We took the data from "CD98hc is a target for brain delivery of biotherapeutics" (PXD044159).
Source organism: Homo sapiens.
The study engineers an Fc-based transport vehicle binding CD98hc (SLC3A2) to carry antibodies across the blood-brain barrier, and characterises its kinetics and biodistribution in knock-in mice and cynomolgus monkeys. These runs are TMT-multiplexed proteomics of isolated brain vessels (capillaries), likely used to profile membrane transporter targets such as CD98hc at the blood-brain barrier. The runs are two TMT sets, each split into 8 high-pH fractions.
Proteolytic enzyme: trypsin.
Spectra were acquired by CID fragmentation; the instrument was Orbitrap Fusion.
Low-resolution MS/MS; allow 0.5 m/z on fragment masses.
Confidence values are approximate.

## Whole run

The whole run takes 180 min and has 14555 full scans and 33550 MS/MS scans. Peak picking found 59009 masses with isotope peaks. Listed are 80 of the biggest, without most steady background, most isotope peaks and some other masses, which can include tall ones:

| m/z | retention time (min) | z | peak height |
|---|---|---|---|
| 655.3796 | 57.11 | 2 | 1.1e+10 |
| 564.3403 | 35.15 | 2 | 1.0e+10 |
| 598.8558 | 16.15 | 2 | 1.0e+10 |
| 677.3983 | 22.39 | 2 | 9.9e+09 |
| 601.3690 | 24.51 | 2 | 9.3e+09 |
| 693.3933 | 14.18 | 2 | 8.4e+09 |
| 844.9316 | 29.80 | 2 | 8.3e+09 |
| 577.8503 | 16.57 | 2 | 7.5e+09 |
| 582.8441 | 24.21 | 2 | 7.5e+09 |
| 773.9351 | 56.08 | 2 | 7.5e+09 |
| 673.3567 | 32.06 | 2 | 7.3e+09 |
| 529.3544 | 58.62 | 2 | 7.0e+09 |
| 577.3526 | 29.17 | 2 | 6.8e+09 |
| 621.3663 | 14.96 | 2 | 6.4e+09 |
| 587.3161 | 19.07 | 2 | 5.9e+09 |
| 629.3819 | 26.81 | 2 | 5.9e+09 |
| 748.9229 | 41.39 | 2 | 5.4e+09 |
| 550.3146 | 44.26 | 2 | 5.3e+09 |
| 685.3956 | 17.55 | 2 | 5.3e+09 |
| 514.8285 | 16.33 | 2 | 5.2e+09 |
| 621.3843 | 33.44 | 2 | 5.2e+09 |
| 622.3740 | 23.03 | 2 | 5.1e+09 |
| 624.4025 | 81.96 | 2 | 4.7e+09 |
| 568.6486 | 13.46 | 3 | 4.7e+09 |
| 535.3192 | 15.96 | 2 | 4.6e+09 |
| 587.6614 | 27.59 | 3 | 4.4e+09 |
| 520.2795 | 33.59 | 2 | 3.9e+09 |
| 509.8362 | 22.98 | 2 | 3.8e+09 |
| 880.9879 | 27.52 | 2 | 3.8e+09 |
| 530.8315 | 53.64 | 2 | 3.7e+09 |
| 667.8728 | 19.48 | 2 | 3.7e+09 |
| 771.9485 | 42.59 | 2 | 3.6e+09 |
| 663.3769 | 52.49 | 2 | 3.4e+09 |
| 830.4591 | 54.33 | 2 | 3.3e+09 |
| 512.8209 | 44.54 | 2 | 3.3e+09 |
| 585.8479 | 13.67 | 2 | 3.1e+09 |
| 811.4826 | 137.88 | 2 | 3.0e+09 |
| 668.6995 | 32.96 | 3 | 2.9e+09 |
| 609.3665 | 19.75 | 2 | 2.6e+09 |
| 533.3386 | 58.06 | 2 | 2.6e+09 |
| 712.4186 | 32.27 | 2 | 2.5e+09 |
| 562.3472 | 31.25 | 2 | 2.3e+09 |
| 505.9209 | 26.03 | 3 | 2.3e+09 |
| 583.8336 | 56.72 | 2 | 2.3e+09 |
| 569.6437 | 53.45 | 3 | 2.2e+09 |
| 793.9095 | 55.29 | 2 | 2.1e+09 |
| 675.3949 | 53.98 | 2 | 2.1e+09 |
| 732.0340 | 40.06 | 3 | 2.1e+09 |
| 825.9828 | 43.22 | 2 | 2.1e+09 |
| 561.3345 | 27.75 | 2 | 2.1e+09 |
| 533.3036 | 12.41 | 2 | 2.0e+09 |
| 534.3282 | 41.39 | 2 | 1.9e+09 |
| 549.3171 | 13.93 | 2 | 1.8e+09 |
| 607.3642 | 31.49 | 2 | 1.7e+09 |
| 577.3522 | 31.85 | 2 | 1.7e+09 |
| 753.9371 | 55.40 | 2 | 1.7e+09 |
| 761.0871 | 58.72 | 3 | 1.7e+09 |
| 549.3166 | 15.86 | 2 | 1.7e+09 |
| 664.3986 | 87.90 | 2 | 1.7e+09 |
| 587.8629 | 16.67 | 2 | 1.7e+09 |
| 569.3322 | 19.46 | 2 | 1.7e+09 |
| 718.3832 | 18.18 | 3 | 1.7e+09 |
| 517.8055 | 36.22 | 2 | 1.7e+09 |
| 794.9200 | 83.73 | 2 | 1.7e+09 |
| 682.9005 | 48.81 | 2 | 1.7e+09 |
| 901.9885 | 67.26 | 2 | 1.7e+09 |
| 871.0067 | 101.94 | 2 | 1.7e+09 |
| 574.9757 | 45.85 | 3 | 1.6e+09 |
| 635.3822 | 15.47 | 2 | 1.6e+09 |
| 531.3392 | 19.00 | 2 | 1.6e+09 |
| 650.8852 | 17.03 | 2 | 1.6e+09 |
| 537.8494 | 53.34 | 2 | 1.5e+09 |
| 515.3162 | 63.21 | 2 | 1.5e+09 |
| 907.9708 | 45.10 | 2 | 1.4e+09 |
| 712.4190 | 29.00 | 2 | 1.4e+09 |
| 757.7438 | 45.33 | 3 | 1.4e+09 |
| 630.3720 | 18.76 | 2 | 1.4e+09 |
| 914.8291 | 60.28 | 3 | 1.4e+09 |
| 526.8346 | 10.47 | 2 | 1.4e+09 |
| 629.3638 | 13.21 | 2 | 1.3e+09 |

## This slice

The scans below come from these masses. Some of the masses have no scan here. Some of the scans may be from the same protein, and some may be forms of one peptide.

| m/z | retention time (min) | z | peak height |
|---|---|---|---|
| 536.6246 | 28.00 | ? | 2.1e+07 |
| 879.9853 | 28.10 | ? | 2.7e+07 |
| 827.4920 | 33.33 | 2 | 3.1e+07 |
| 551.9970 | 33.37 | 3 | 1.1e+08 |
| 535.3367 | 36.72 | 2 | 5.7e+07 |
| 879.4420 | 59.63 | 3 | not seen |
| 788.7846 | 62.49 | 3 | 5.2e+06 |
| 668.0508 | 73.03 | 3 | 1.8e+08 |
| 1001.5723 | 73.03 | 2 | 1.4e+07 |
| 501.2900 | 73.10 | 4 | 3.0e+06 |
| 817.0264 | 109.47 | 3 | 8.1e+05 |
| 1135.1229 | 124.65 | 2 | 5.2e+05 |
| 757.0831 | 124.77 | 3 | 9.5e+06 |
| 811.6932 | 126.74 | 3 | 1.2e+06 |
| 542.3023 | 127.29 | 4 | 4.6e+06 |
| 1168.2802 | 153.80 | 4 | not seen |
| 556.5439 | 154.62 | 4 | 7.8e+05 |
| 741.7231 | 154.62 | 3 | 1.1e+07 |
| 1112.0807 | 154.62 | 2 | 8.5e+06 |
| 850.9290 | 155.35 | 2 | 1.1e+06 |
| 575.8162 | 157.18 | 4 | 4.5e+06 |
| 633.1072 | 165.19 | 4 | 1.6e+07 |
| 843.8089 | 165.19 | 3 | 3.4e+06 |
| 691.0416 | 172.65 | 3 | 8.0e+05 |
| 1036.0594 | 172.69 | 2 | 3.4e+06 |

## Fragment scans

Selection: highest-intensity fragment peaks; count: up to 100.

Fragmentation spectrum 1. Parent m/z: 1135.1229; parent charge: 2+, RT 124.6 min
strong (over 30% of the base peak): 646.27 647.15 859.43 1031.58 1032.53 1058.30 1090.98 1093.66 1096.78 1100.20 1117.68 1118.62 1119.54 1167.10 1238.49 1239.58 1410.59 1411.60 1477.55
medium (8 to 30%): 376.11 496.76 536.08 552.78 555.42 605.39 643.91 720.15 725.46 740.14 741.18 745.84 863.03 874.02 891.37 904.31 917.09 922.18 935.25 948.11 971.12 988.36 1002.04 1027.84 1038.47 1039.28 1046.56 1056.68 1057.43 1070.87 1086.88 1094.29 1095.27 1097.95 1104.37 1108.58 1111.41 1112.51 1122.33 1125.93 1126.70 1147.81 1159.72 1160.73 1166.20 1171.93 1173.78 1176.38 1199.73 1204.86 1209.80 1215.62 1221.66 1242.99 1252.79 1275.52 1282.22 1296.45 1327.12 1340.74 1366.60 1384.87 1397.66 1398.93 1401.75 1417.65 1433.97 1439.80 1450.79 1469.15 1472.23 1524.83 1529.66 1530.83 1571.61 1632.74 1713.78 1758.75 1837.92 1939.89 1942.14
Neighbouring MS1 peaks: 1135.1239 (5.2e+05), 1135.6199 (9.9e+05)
What it could be:
* (+229.16)-TTTNVLGDSLGAGIVEHLSR [0.90]
Protein: Excitatory amino acid transporter 1 (SLC1A3, P43003)
Identified fragments:
740.14: y6
859.43: b6
1031.58: b8
1032.53: b8 isotope
1038.47: y10
1039.28: y10 isotope
1118.62: b9
1119.54: b9 isotope
1125.93: prec-H2O++
1238.49: y12
1410.59: y14
1411.60: y14 isotope
1529.66: b14
1530.83: b14 isotope
1837.92: y18

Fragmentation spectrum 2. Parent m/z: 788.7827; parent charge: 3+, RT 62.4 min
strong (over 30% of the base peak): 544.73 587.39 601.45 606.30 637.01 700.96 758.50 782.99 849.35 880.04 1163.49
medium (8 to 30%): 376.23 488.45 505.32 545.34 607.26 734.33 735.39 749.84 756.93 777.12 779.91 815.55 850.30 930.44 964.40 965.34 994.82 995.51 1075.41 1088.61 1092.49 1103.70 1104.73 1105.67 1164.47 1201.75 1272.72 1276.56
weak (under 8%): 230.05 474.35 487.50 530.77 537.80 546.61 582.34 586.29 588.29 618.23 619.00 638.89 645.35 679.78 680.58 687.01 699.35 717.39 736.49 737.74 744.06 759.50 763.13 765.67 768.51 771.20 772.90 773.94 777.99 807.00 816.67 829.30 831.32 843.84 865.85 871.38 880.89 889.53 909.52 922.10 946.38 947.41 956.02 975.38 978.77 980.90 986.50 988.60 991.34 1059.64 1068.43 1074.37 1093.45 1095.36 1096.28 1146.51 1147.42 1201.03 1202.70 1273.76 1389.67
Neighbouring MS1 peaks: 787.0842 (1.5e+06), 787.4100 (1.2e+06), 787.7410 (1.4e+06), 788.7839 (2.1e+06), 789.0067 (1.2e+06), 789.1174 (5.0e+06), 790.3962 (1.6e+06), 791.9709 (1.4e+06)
What it could be:
* (+229.16)-K(+229.16)PYQLIAQDNETEK(+229.16) [0.99]
Protein: Excitatory amino acid transporter 1 (SLC1A3, P43003)
Identified fragments:
376.23: y1
488.45: b4++
505.32: y2
544.73: b5++
582.34: y8++
587.39: b1
601.45: b6++
606.30: y3
607.26: y3 isotope
637.01: b7++
638.89: y9++
700.96: b8++
717.39: y4-H2O
735.39: y4
736.49: y4 isotope
758.50: b9++
782.99: prec-H2O+++
815.55: b10++
849.35: y5
850.30: y5 isotope
880.04: b11++
889.53: y13++
930.44: b12++
947.41: y6-NH3
964.40: y6
965.34: y6 isotope
995.51: b13++
1088.61: b5
1092.49: y7
1093.45: y7 isotope
1146.51: y8-NH3
1147.42: y8-NH3 isotope
1163.49: y8
1164.47: y8 isotope
1201.75: b6
1202.70: b6 isotope
1272.72: b7
1273.76: b7 isotope
1276.56: y9
1389.67: y10

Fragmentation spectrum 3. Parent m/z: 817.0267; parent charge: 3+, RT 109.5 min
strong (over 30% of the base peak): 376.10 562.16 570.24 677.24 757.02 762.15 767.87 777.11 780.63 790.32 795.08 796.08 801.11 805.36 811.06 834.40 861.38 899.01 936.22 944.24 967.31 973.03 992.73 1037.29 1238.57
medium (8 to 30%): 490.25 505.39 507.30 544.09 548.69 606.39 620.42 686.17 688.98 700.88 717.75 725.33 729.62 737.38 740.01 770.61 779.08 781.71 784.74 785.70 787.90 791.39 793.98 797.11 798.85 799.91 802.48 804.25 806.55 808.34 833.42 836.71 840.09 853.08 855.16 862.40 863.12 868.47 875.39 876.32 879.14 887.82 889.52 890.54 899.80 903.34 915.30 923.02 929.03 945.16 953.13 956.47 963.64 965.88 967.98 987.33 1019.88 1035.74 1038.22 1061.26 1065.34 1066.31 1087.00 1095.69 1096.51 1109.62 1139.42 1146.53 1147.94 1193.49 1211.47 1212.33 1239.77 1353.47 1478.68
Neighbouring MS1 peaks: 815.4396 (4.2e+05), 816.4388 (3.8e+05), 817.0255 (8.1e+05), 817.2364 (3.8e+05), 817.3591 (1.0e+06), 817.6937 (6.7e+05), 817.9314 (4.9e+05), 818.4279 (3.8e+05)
What it could be:
* (+229.16)-PYQGWMM(+15.99)VDC(+57.02)TC(+57.02)LGEGSGR [0.75]
* (+229.16)-PYQGWM(+15.99)MVDC(+57.02)TC(+57.02)LGEGSGR [0.20]
Too few site-determining ions to place the modification firmly.
Protein: Fibronectin (FN1, P02751)
Identified fragments (best match):
376.10: y4
490.25: b2
548.69: y10++
562.16: y6
606.39: y11++
677.24: b9++
757.02: b10++
795.08: y14++
811.06: prec-H2O+++
833.42: a5
861.38: b5
862.40: b5 isotope
887.82: y15++ or b12++
936.22: y9
944.24: b13++
973.03: b14++
1037.29: b15++
1109.62: b17++
1139.42: b7
1211.47: y11
1212.33: y11 isotope
1238.57: b8
1239.77: b8 isotope
1353.47: b9

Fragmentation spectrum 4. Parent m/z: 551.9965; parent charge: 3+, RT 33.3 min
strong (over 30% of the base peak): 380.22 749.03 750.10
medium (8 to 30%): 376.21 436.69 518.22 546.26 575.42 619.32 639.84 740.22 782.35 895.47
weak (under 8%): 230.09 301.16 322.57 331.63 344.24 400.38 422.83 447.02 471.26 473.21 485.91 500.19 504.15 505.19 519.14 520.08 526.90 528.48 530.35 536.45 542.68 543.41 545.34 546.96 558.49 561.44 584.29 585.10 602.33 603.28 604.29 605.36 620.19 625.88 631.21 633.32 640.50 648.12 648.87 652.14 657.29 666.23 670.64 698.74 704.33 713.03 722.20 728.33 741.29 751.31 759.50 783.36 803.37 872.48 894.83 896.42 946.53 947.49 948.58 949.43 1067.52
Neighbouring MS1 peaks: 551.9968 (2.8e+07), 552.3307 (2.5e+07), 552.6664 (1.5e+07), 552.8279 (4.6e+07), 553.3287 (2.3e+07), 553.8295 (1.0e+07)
What it could be:
* (+229.16)-K(+229.16)GDIYNEK(+229.16) [0.99]
Protein: Cadherin-5 (CDH5, P33151)
Identified fragments:
376.21: y1
380.22: b3++
436.69: b4++
505.19: y2
518.22: b5++
546.26: prec-H2O+++
575.42: b6++
602.33: y3-NH3
619.32: y3
620.19: y3 isotope
639.84: b7++
759.50: b3
782.35: y4
783.36: y4 isotope
895.47: y5
896.42: y5 isotope

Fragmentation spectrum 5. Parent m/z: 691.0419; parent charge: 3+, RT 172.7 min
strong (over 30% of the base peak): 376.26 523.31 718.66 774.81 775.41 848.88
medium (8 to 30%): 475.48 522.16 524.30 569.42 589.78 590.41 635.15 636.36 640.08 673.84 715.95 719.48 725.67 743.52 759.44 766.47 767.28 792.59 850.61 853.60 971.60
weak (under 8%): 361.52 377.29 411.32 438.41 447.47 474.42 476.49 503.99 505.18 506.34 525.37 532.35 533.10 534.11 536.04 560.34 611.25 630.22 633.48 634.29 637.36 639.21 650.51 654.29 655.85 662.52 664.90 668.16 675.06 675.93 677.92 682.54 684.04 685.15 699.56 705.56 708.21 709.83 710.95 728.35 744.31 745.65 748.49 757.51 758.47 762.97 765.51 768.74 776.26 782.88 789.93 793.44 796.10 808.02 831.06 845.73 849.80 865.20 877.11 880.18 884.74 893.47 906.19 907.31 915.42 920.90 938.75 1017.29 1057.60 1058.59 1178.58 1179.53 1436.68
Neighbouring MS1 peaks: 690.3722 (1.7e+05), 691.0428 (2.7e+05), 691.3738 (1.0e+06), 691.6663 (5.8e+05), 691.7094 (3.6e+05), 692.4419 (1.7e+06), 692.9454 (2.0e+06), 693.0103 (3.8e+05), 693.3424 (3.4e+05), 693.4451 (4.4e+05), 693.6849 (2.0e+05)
What it could be:
* MAATFIGNSTAIQELFK(+229.16) [0.99]
Protein: Tubulin beta-4A chain (TUBB4A, P04350)
Identified fragments:
376.26: y1
377.29: y1 isotope
522.16: b5
523.31: y2
524.30: y2 isotope
589.78: y8++ or b12++
633.48: y9++
635.15: b6
636.36: y3
637.36: y3 isotope
718.66: b14++ or y11++
765.51: y4
774.81: b15++
775.41: y12++
848.88: y13++ or b16++
1436.68: y11

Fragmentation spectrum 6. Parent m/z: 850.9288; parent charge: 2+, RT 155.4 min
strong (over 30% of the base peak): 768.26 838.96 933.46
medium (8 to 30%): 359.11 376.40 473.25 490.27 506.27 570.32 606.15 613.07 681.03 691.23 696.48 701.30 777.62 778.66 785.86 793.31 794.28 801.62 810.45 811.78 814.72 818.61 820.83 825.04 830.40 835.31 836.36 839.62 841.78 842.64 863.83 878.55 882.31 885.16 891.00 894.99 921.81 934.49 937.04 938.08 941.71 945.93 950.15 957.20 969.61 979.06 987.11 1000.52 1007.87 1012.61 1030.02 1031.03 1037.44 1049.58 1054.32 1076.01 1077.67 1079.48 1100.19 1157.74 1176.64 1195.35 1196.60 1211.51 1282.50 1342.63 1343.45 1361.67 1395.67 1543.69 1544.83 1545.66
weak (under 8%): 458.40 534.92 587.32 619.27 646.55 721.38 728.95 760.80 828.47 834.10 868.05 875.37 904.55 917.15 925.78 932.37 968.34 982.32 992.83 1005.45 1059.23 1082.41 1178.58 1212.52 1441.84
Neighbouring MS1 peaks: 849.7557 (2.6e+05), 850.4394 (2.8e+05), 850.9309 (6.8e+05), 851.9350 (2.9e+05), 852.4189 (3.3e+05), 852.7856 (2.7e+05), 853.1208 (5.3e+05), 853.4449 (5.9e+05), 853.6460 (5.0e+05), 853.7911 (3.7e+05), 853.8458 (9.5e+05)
What it could be:
* (+229.16)-EFFDSLNEAIMR [0.99]
Protein: Excitatory amino acid transporter 1 (SLC1A3, P43003)
Identified fragments:
359.11: b1
490.27: y4
506.27: b2
619.27: y5
768.26: b4
828.47: y7-H2O
841.78: prec-H2O++
933.46: y8
934.49: y8 isotope
968.34: b6
1082.41: b7
1178.58: y10-NH3
1211.51: b8
1212.52: b8 isotope
1282.50: b9
1342.63: y11
1343.45: y11 isotope
1395.67: b10

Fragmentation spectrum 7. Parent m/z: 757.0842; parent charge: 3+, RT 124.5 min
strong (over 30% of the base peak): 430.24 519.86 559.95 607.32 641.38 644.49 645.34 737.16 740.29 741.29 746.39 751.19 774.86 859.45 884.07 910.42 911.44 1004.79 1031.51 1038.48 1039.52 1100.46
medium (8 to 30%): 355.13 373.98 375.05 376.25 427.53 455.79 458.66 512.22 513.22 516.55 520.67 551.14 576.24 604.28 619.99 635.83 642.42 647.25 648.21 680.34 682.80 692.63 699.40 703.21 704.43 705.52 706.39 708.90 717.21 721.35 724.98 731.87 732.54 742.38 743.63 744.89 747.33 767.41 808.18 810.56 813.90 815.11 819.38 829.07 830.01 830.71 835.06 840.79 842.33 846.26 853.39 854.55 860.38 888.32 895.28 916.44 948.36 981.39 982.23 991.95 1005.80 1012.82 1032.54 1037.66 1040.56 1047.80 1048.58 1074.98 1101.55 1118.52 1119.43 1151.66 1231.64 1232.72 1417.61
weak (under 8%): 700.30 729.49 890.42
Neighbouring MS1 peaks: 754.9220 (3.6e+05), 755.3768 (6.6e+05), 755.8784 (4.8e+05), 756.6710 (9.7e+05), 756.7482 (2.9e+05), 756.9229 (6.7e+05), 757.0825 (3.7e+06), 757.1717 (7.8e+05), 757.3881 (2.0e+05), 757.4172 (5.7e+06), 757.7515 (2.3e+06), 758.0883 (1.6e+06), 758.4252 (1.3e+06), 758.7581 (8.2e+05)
Same neutral mass as scan 1, in a different charge state and at about the same time. The peaks in common include scan 1's b6, b8, b9, y6 and y10.
What it could be:
* (+229.16)-TTTNVLGDSLGAGIVEHLSR [0.99]
Protein: Excitatory amino acid transporter 1 (SLC1A3, P43003)
Identified fragments:
512.22: y4
513.22: y4 isotope
519.86: y10++
576.24: y11++
619.99: y12++
641.38: y5
642.42: y5 isotope
647.25: b4 or y19+++
680.34: b12++
708.90: b13++
729.49: b5-NH3
740.29: y6
741.29: y6 isotope
746.39: b5
747.33: b5 isotope
751.19: prec-H2O+++
853.39: y7
859.45: b6
860.38: b6 isotope
910.42: y8
911.44: y8 isotope
916.44: b7
981.39: y9
982.23: y9 isotope
1004.79: b18++
1031.51: b8
1032.54: b8 isotope
1038.48: y10
1039.52: y10 isotope
1118.52: b9
1151.66: y11
1231.64: b10
1232.72: b10 isotope

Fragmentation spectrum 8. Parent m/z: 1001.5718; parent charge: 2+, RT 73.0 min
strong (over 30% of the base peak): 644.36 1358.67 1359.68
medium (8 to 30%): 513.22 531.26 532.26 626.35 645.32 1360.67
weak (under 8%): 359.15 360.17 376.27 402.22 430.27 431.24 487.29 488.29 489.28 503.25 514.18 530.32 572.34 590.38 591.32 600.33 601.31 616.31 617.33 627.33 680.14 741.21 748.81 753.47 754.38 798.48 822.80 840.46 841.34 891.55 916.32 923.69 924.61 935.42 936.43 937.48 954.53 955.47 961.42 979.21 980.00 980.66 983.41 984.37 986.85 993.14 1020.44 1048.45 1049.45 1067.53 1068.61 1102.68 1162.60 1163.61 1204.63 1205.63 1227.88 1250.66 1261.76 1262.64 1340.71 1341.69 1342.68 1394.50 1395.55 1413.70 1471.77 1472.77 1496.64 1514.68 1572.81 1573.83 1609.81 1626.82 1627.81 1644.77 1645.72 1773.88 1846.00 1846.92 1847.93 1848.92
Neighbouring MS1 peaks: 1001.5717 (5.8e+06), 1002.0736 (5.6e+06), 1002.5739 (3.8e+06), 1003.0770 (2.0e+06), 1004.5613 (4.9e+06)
What it could be:
* (+229.16)-EATIPGHLNSYTIK(+229.16) [0.99]
Protein: Fibronectin (FN1, P02751)
Identified fragments:
359.15: b1
360.17: b1 isotope
376.27: y1
430.27: b2
431.24: b2 isotope
489.28: y2
503.25: a3
513.22: b3-H2O
514.18: b3-H2O isotope
531.26: b3
532.26: b3 isotope
590.38: y3
591.32: y3 isotope
626.35: b4-H2O
644.36: b4
645.32: b4 isotope
753.47: y4
754.38: y4 isotope
840.46: y5
841.34: y5 isotope
935.42: b7
936.43: y6-H2O
954.53: y6
1048.45: b8
1067.53: y7
1162.60: b9
1204.63: y8
1341.69: y10-NH3
1342.68: y10-NH3 isotope
1358.67: y10
1609.81: b13-NH3

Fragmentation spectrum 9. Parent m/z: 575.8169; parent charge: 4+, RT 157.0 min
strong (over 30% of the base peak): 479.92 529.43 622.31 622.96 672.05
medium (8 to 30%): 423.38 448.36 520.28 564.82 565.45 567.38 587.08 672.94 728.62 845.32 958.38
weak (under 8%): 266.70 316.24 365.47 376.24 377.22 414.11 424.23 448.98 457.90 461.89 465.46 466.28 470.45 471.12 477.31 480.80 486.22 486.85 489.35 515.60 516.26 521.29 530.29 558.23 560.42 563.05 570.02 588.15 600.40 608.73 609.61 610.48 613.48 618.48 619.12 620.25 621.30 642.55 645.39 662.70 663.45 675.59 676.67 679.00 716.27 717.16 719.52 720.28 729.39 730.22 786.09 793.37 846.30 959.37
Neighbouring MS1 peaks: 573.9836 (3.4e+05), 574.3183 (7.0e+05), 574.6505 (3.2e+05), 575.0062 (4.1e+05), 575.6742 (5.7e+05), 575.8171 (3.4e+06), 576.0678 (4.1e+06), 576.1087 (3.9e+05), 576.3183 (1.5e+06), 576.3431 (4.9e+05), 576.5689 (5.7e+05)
What it could be:
* GHYTEGAELVDAVLDVVRK(+229.16) [0.99]
Protein: Tubulin beta-4A chain (TUBB4A, P04350) (or a close relative)
Identified fragments:
376.24: y1
423.38: y5++ or b8++
448.36: y10+++
479.92: b9++ or y6++
520.28: b10-H2O++
529.43: b10++ or y7++
564.82: y8++
587.08: b11++
622.31: y9++ or b12++
672.05: y10++ or b13++
716.27: b7
728.62: y11++ or b14++
845.32: b8 or y5
958.38: b9 or y6

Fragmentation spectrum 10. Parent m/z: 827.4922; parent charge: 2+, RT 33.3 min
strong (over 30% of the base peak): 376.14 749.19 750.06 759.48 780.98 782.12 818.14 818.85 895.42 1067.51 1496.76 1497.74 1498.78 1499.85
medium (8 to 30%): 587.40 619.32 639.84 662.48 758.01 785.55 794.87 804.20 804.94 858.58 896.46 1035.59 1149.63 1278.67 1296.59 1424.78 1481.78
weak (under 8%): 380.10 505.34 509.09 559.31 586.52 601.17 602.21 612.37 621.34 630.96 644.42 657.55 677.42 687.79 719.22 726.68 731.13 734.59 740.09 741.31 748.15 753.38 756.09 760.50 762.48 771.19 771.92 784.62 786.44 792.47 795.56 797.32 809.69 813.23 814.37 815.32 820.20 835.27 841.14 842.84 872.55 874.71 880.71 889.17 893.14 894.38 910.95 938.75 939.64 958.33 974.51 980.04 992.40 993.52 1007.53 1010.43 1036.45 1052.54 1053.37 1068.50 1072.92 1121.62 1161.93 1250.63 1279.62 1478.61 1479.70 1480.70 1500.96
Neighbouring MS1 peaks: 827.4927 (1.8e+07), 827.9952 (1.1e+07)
The same neutral mass as scan 4, in a different charge state and at about the same time. The peaks in common include that scan's b3, b7++, y1, y2, y3 and y5.
What it could be:
* (+229.16)-K(+229.16)GDIYNEK(+229.16) [0.99]
Protein: Cadherin-5 (CDH5, P33151)
Identified fragments:
376.14: y1
505.34: y2
559.31: a1
587.40: b1
619.32: y3
639.84: b7++
644.42: b2
759.48: b3
760.50: b3 isotope
818.85: prec-H2O++
872.55: b4
895.42: y5
896.46: y5 isotope
992.40: y6-H2O
1010.43: y6
1035.59: b5
1036.45: b5 isotope
1067.51: y7
1068.50: y7 isotope
1121.62: a6
1149.63: b6
1278.67: b7
1279.62: b7 isotope

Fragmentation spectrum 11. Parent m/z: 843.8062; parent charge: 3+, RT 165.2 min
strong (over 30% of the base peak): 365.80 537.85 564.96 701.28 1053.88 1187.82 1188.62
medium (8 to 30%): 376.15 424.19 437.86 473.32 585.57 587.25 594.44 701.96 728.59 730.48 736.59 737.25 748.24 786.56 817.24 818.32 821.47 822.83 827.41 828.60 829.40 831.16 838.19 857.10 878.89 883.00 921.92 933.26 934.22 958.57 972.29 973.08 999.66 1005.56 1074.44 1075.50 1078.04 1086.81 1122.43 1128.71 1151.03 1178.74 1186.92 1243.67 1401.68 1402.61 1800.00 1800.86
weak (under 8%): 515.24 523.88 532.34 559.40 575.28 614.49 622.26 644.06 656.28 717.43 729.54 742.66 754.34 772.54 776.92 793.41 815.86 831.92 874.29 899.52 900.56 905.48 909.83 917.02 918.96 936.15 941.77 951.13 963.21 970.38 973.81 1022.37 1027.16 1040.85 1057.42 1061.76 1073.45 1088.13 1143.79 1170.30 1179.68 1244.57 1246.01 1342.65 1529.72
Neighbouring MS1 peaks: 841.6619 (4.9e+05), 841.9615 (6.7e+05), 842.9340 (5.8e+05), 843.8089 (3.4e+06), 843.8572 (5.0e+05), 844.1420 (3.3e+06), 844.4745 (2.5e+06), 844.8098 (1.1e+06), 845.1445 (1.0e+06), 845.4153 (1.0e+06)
Against scan 9, this peptide measures about 229.16 Da heavier. The peaks in common include scan 9's y1 and y8++. Shifted by that mass, divided by the ion's charge: that scan's b11++ to 701.28.
What it could be:
* (+229.16)-GHYTEGAELVDAVLDVVRK(+229.16) [0.99]
Protein: Tubulin beta-4A chain (TUBB4A, P04350) (or a close relative)
Identified fragments:
365.80: y4++
376.15: y1
424.19: b2
437.86: b6++
473.32: b7++
515.24: y2-NH3
532.34: y2
537.85: b8++
564.96: y8++
587.25: b3
594.44: b9++
622.26: y9++
701.28: b11++
728.59: y11++
730.48: y4
737.25: b12++
786.56: b13++
793.41: y12++
817.24: b5
818.32: b5 isotope
827.41: y5-H2O
828.60: y13++
857.10: y14++
874.29: b6
900.56: b15++
921.92: y15++
958.57: y6
972.29: y16++
999.66: b17++
1053.88: y17++
1074.44: b8
1075.50: b8 isotope
1078.04: b18++
1122.43: y18++
1128.71: y8
1243.67: y9
1244.57: y9 isotope
1342.65: y10
1401.68: b11
1402.61: b11 isotope
1800.00: b15
1800.86: b15 isotope

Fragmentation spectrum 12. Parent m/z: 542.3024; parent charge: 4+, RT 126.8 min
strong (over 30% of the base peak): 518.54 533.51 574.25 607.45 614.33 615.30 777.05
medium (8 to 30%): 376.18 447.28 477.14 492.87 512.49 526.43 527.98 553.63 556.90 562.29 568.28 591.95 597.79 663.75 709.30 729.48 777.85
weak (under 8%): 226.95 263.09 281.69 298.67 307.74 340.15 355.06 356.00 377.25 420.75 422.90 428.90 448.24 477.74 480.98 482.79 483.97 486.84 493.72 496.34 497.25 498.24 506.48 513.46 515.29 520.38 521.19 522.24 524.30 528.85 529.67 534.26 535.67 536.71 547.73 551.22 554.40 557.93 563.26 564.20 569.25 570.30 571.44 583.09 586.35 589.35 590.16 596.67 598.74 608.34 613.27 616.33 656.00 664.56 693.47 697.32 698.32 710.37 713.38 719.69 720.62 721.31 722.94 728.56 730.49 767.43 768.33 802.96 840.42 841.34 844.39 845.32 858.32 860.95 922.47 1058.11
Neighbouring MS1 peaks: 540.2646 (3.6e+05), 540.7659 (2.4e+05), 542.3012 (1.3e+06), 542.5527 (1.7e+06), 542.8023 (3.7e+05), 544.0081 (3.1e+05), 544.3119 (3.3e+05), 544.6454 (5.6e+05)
What it could be:
* (+229.16)-ALTVPELTQQM(+15.99)FDAK(+229.16) [0.99]
Protein: Tubulin beta-4A chain (TUBB4A, P04350) (or a close relative)
Identified fragments:
376.18: y1
377.25: y1 isotope
447.28: y2
448.24: y2 isotope
477.14: b7++
492.87: y6++
497.25: b3-H2O
498.24: b3-H2O isotope
515.29: b3
527.98: b8++
556.90: y7++
562.29: y3
563.26: y3 isotope
591.95: b9++
607.45: y8++
614.33: b4
615.30: b4 isotope
663.75: y9++
709.30: y4
710.37: y4 isotope
729.48: b11++
777.05: y11++
840.42: b6
841.34: b6 isotope

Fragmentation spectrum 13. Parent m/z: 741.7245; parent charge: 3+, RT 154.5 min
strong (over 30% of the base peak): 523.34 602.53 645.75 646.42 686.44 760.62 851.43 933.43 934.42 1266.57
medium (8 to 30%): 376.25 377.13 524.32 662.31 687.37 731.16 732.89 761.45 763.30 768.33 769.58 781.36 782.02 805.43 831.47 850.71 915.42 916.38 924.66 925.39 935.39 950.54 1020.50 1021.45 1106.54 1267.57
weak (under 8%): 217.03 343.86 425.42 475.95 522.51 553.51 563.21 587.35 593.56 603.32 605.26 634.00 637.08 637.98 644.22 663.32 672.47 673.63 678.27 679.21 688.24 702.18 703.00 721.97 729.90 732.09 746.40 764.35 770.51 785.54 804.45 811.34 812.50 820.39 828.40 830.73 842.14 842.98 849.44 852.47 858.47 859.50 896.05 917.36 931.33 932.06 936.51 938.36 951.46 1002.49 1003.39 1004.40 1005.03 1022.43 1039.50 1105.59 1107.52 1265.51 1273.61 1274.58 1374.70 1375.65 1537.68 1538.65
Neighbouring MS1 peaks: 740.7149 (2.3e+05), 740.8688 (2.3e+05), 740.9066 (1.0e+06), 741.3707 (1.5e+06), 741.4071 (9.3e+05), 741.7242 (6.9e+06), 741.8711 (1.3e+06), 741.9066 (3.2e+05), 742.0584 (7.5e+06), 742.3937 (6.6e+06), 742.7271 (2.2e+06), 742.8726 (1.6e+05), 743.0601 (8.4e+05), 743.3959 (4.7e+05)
What it could be:
* NTFAEVTGLSPGVTYYFK(+229.16) [0.99]
Protein: Fibronectin (FN1, P02751)
Identified fragments:
376.25: y1
523.34: y2
524.32: y2 isotope
563.21: b5
602.53: y8++
645.75: y9++
662.31: b6
663.32: b6 isotope
686.44: y3
687.37: y3 isotope
731.16: y11++
746.40: b7-NH3
760.62: b15-H2O++
763.30: b7
764.35: b7 isotope
769.58: b15++
781.36: y12++
820.39: b8
849.44: y4
850.71: b16++
915.42: b9-H2O or b17-H2O++
924.66: b17++
933.43: b9
934.42: b9 isotope
950.54: y5
951.46: y5 isotope
1002.49: b10-H2O
1020.50: b10
1021.45: b10 isotope
1106.54: y7
1107.52: y7 isotope
1273.61: b13
1274.58: b13 isotope
1374.70: b14
1537.68: b15

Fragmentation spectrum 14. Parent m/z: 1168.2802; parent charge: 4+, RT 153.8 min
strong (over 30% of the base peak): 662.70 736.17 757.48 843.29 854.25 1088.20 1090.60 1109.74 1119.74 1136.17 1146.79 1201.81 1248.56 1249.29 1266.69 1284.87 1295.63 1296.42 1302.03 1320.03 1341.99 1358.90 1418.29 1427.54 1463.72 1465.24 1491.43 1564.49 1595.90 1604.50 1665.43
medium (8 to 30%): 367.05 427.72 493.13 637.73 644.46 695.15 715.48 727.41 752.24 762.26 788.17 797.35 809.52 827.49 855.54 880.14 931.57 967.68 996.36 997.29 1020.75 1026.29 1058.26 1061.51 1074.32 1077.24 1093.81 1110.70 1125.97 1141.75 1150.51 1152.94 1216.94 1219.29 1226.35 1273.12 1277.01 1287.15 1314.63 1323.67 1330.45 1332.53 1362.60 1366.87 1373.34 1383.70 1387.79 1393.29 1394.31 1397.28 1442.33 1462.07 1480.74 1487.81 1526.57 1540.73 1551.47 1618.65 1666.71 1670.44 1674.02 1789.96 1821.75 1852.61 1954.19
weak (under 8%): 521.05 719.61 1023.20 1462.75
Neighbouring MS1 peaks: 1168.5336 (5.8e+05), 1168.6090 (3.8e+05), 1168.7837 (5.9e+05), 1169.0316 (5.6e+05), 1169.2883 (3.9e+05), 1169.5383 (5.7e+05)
What it could be:
* (+229.16)-QMLC(+57.02)TC(+57.02)LGNGVSC(+57.02)QETAVTQTYGGNSNGEPC(+57.02)VLPFTYNGR [0.90]
Protein: Fibronectin (FN1, P02751)
Identified fragments:
427.72: y7++
757.48: y6
762.26: b4
854.25: y7
967.68: y8
1023.20: b6
1216.94: y22++
1226.35: y10
1284.87: b21++
1302.03: y24++
1323.67: y11
1366.87: b22++
1463.72: b11
1480.74: y27++ or b25++
1604.50: y29++
1665.43: b29-H2O++
1821.75: b14-NH3
1852.61: b32++

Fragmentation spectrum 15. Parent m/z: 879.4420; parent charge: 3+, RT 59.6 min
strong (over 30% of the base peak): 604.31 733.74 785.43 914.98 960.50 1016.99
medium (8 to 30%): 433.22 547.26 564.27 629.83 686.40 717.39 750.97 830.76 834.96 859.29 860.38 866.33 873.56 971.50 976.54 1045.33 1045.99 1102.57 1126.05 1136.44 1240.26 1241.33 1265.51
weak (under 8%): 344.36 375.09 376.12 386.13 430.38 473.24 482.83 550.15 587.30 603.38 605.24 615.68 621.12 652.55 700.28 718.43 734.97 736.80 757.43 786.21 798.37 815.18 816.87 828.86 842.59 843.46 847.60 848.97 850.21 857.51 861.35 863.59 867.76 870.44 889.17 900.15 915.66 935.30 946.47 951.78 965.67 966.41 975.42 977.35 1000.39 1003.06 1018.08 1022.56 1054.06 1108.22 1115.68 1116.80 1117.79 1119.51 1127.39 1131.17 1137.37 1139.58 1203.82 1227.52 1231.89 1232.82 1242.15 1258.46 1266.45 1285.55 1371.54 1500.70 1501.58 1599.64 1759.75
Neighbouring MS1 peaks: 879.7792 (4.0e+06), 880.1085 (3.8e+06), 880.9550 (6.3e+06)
What it could be:
* (+229.16)-RPHETGGYMLEC(+57.02)VC(+57.02)LGNGK(+229.16) [0.99]
Protein: Fibronectin (FN1, P02751)
Identified fragments:
386.13: b1
433.22: y2
547.26: y3
564.27: b8++
603.38: b3-NH3
604.31: y4
605.24: y4 isotope
629.83: b9++
686.40: b10++
717.39: y5
718.43: y5 isotope
750.97: b11++
830.76: b12++
860.38: y6-NH3
861.35: y6-NH3 isotope
873.56: prec-H2O+++
946.47: b7-H2O
960.50: b14++
976.54: y7
977.35: y7 isotope
1016.99: b15++
1045.33: b16++
1102.57: b17++
1119.51: y8-NH3
1126.05: y18++
1131.17: b18++
1136.44: y8
1137.37: y8 isotope
1265.51: y9
1266.45: y9 isotope
1500.70: b11
1501.58: b11 isotope
1759.75: b13

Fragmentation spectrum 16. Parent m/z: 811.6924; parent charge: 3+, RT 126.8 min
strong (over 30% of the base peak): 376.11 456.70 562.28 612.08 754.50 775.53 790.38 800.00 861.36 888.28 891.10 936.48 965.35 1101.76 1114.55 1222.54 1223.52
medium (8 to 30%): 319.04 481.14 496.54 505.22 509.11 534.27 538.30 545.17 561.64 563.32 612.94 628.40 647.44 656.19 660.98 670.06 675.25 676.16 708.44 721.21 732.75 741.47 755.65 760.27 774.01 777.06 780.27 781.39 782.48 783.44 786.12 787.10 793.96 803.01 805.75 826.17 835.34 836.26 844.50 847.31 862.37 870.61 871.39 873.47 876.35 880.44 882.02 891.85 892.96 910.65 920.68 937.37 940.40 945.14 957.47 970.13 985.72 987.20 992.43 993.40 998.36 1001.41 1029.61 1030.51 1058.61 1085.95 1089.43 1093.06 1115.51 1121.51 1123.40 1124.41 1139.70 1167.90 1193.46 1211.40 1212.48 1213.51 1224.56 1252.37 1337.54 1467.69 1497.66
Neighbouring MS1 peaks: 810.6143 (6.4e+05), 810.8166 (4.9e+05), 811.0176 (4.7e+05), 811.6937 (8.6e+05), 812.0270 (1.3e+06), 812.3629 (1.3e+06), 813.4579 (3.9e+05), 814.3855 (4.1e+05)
What it could be:
* (+229.16)-PYQGWMMVDC(+57.02)TC(+57.02)LGEGSGR [0.99]
Protein: Fibronectin (FN1, P02751)
Identified fragments:
319.04: y3
376.11: y4
505.22: y5
545.17: y6-NH3
562.28: y6
563.32: y6 isotope
656.19: y12++
675.25: y7
721.21: y13++
800.00: b11++
805.75: prec-H2O+++
835.34: y8
861.36: b5
862.37: b5 isotope
936.48: b13++ or y9
965.35: b14++
992.43: b6
993.40: b6 isotope
1029.61: b15++
1101.76: b17++
1123.40: b7
1211.40: y11
1212.48: y11 isotope
1222.54: b8
1223.52: b8 isotope
1337.54: b9
1497.66: b10

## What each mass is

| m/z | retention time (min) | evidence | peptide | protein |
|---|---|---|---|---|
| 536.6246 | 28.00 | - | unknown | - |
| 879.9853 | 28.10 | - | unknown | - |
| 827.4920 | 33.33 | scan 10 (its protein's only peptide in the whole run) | (+229.16)-K(+229.16)GDIYNEK(+229.16) | CDH5 (rests on one peptide) |
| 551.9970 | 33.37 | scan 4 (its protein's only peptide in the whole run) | (+229.16)-K(+229.16)GDIYNEK(+229.16) | CDH5 (rests on one peptide) |
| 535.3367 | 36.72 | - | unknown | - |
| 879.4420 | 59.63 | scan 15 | (+229.16)-RPHETGGYMLEC(+57.02)VC(+57.02)LGNGK(+229.16) | FN1 |
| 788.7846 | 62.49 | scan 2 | (+229.16)-K(+229.16)PYQLIAQDNETEK(+229.16) | SLC1A3 |
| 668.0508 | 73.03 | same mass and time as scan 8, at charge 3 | (+229.16)-EATIPGHLNSYTIK(+229.16) | FN1 |
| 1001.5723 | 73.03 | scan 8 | (+229.16)-EATIPGHLNSYTIK(+229.16) | FN1 |
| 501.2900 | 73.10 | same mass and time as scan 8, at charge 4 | (+229.16)-EATIPGHLNSYTIK(+229.16) | FN1 |
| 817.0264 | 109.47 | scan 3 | (+229.16)-PYQGWMM(+15.99)VDC(+57.02)TC(+57.02)LGEGSGR (site uncertain) | FN1 |
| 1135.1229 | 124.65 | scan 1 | (+229.16)-TTTNVLGDSLGAGIVEHLSR | SLC1A3 |
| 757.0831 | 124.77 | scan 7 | (+229.16)-TTTNVLGDSLGAGIVEHLSR | SLC1A3 |
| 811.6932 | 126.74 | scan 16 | (+229.16)-PYQGWMMVDC(+57.02)TC(+57.02)LGEGSGR | FN1 |
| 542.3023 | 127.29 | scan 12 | (+229.16)-ALTVPELTQQM(+15.99)FDAK(+229.16) | TUBB4A (or a close relative) |
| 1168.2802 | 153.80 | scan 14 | (+229.16)-QMLC(+57.02)TC(+57.02)LGNGVSC(+57.02)QETAVTQTYGGNSNGEPC(+57.02)VLPFTYNGR | FN1 |
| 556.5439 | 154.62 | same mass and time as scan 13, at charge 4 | NTFAEVTGLSPGVTYYFK(+229.16) | FN1 |
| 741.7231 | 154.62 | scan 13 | NTFAEVTGLSPGVTYYFK(+229.16) | FN1 |
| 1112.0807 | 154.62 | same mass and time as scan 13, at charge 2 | NTFAEVTGLSPGVTYYFK(+229.16) | FN1 |
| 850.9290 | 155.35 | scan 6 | (+229.16)-EFFDSLNEAIMR | SLC1A3 |
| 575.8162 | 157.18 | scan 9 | GHYTEGAELVDAVLDVVRK(+229.16) | TUBB4A (or a close relative) |
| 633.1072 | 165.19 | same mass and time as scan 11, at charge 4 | (+229.16)-GHYTEGAELVDAVLDVVRK(+229.16) | TUBB4A (or a close relative) |
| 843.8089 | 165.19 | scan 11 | (+229.16)-GHYTEGAELVDAVLDVVRK(+229.16) | TUBB4A (or a close relative) |
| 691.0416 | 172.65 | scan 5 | MAATFIGNSTAIQELFK(+229.16) | TUBB4A |
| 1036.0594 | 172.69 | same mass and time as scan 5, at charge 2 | MAATFIGNSTAIQELFK(+229.16) | TUBB4A |

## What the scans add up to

- Scans 1, 2, 6 and 7: 3 peptides of Excitatory amino acid transporter 1 (SLC1A3, P43003). These scans cover residues 269-280, 480-499 and 521-534 of its 542 residues.
- Scans 3, 8, 13, 14, 15 and 16: 5 peptides of Fibronectin (FN1, P02751). These scans cover residues 156-174, 204-222, 330-369, 656-669 and 959-976 of its 2477 residues.
- Scans 5, 9, 11 and 12: 3 peptides of Tubulin beta-4A chain (TUBB4A, P04350). These scans cover residues 104-122, 283-297 and 363-379 of its 444 residues. 2 of the peptides could also come from a close relative.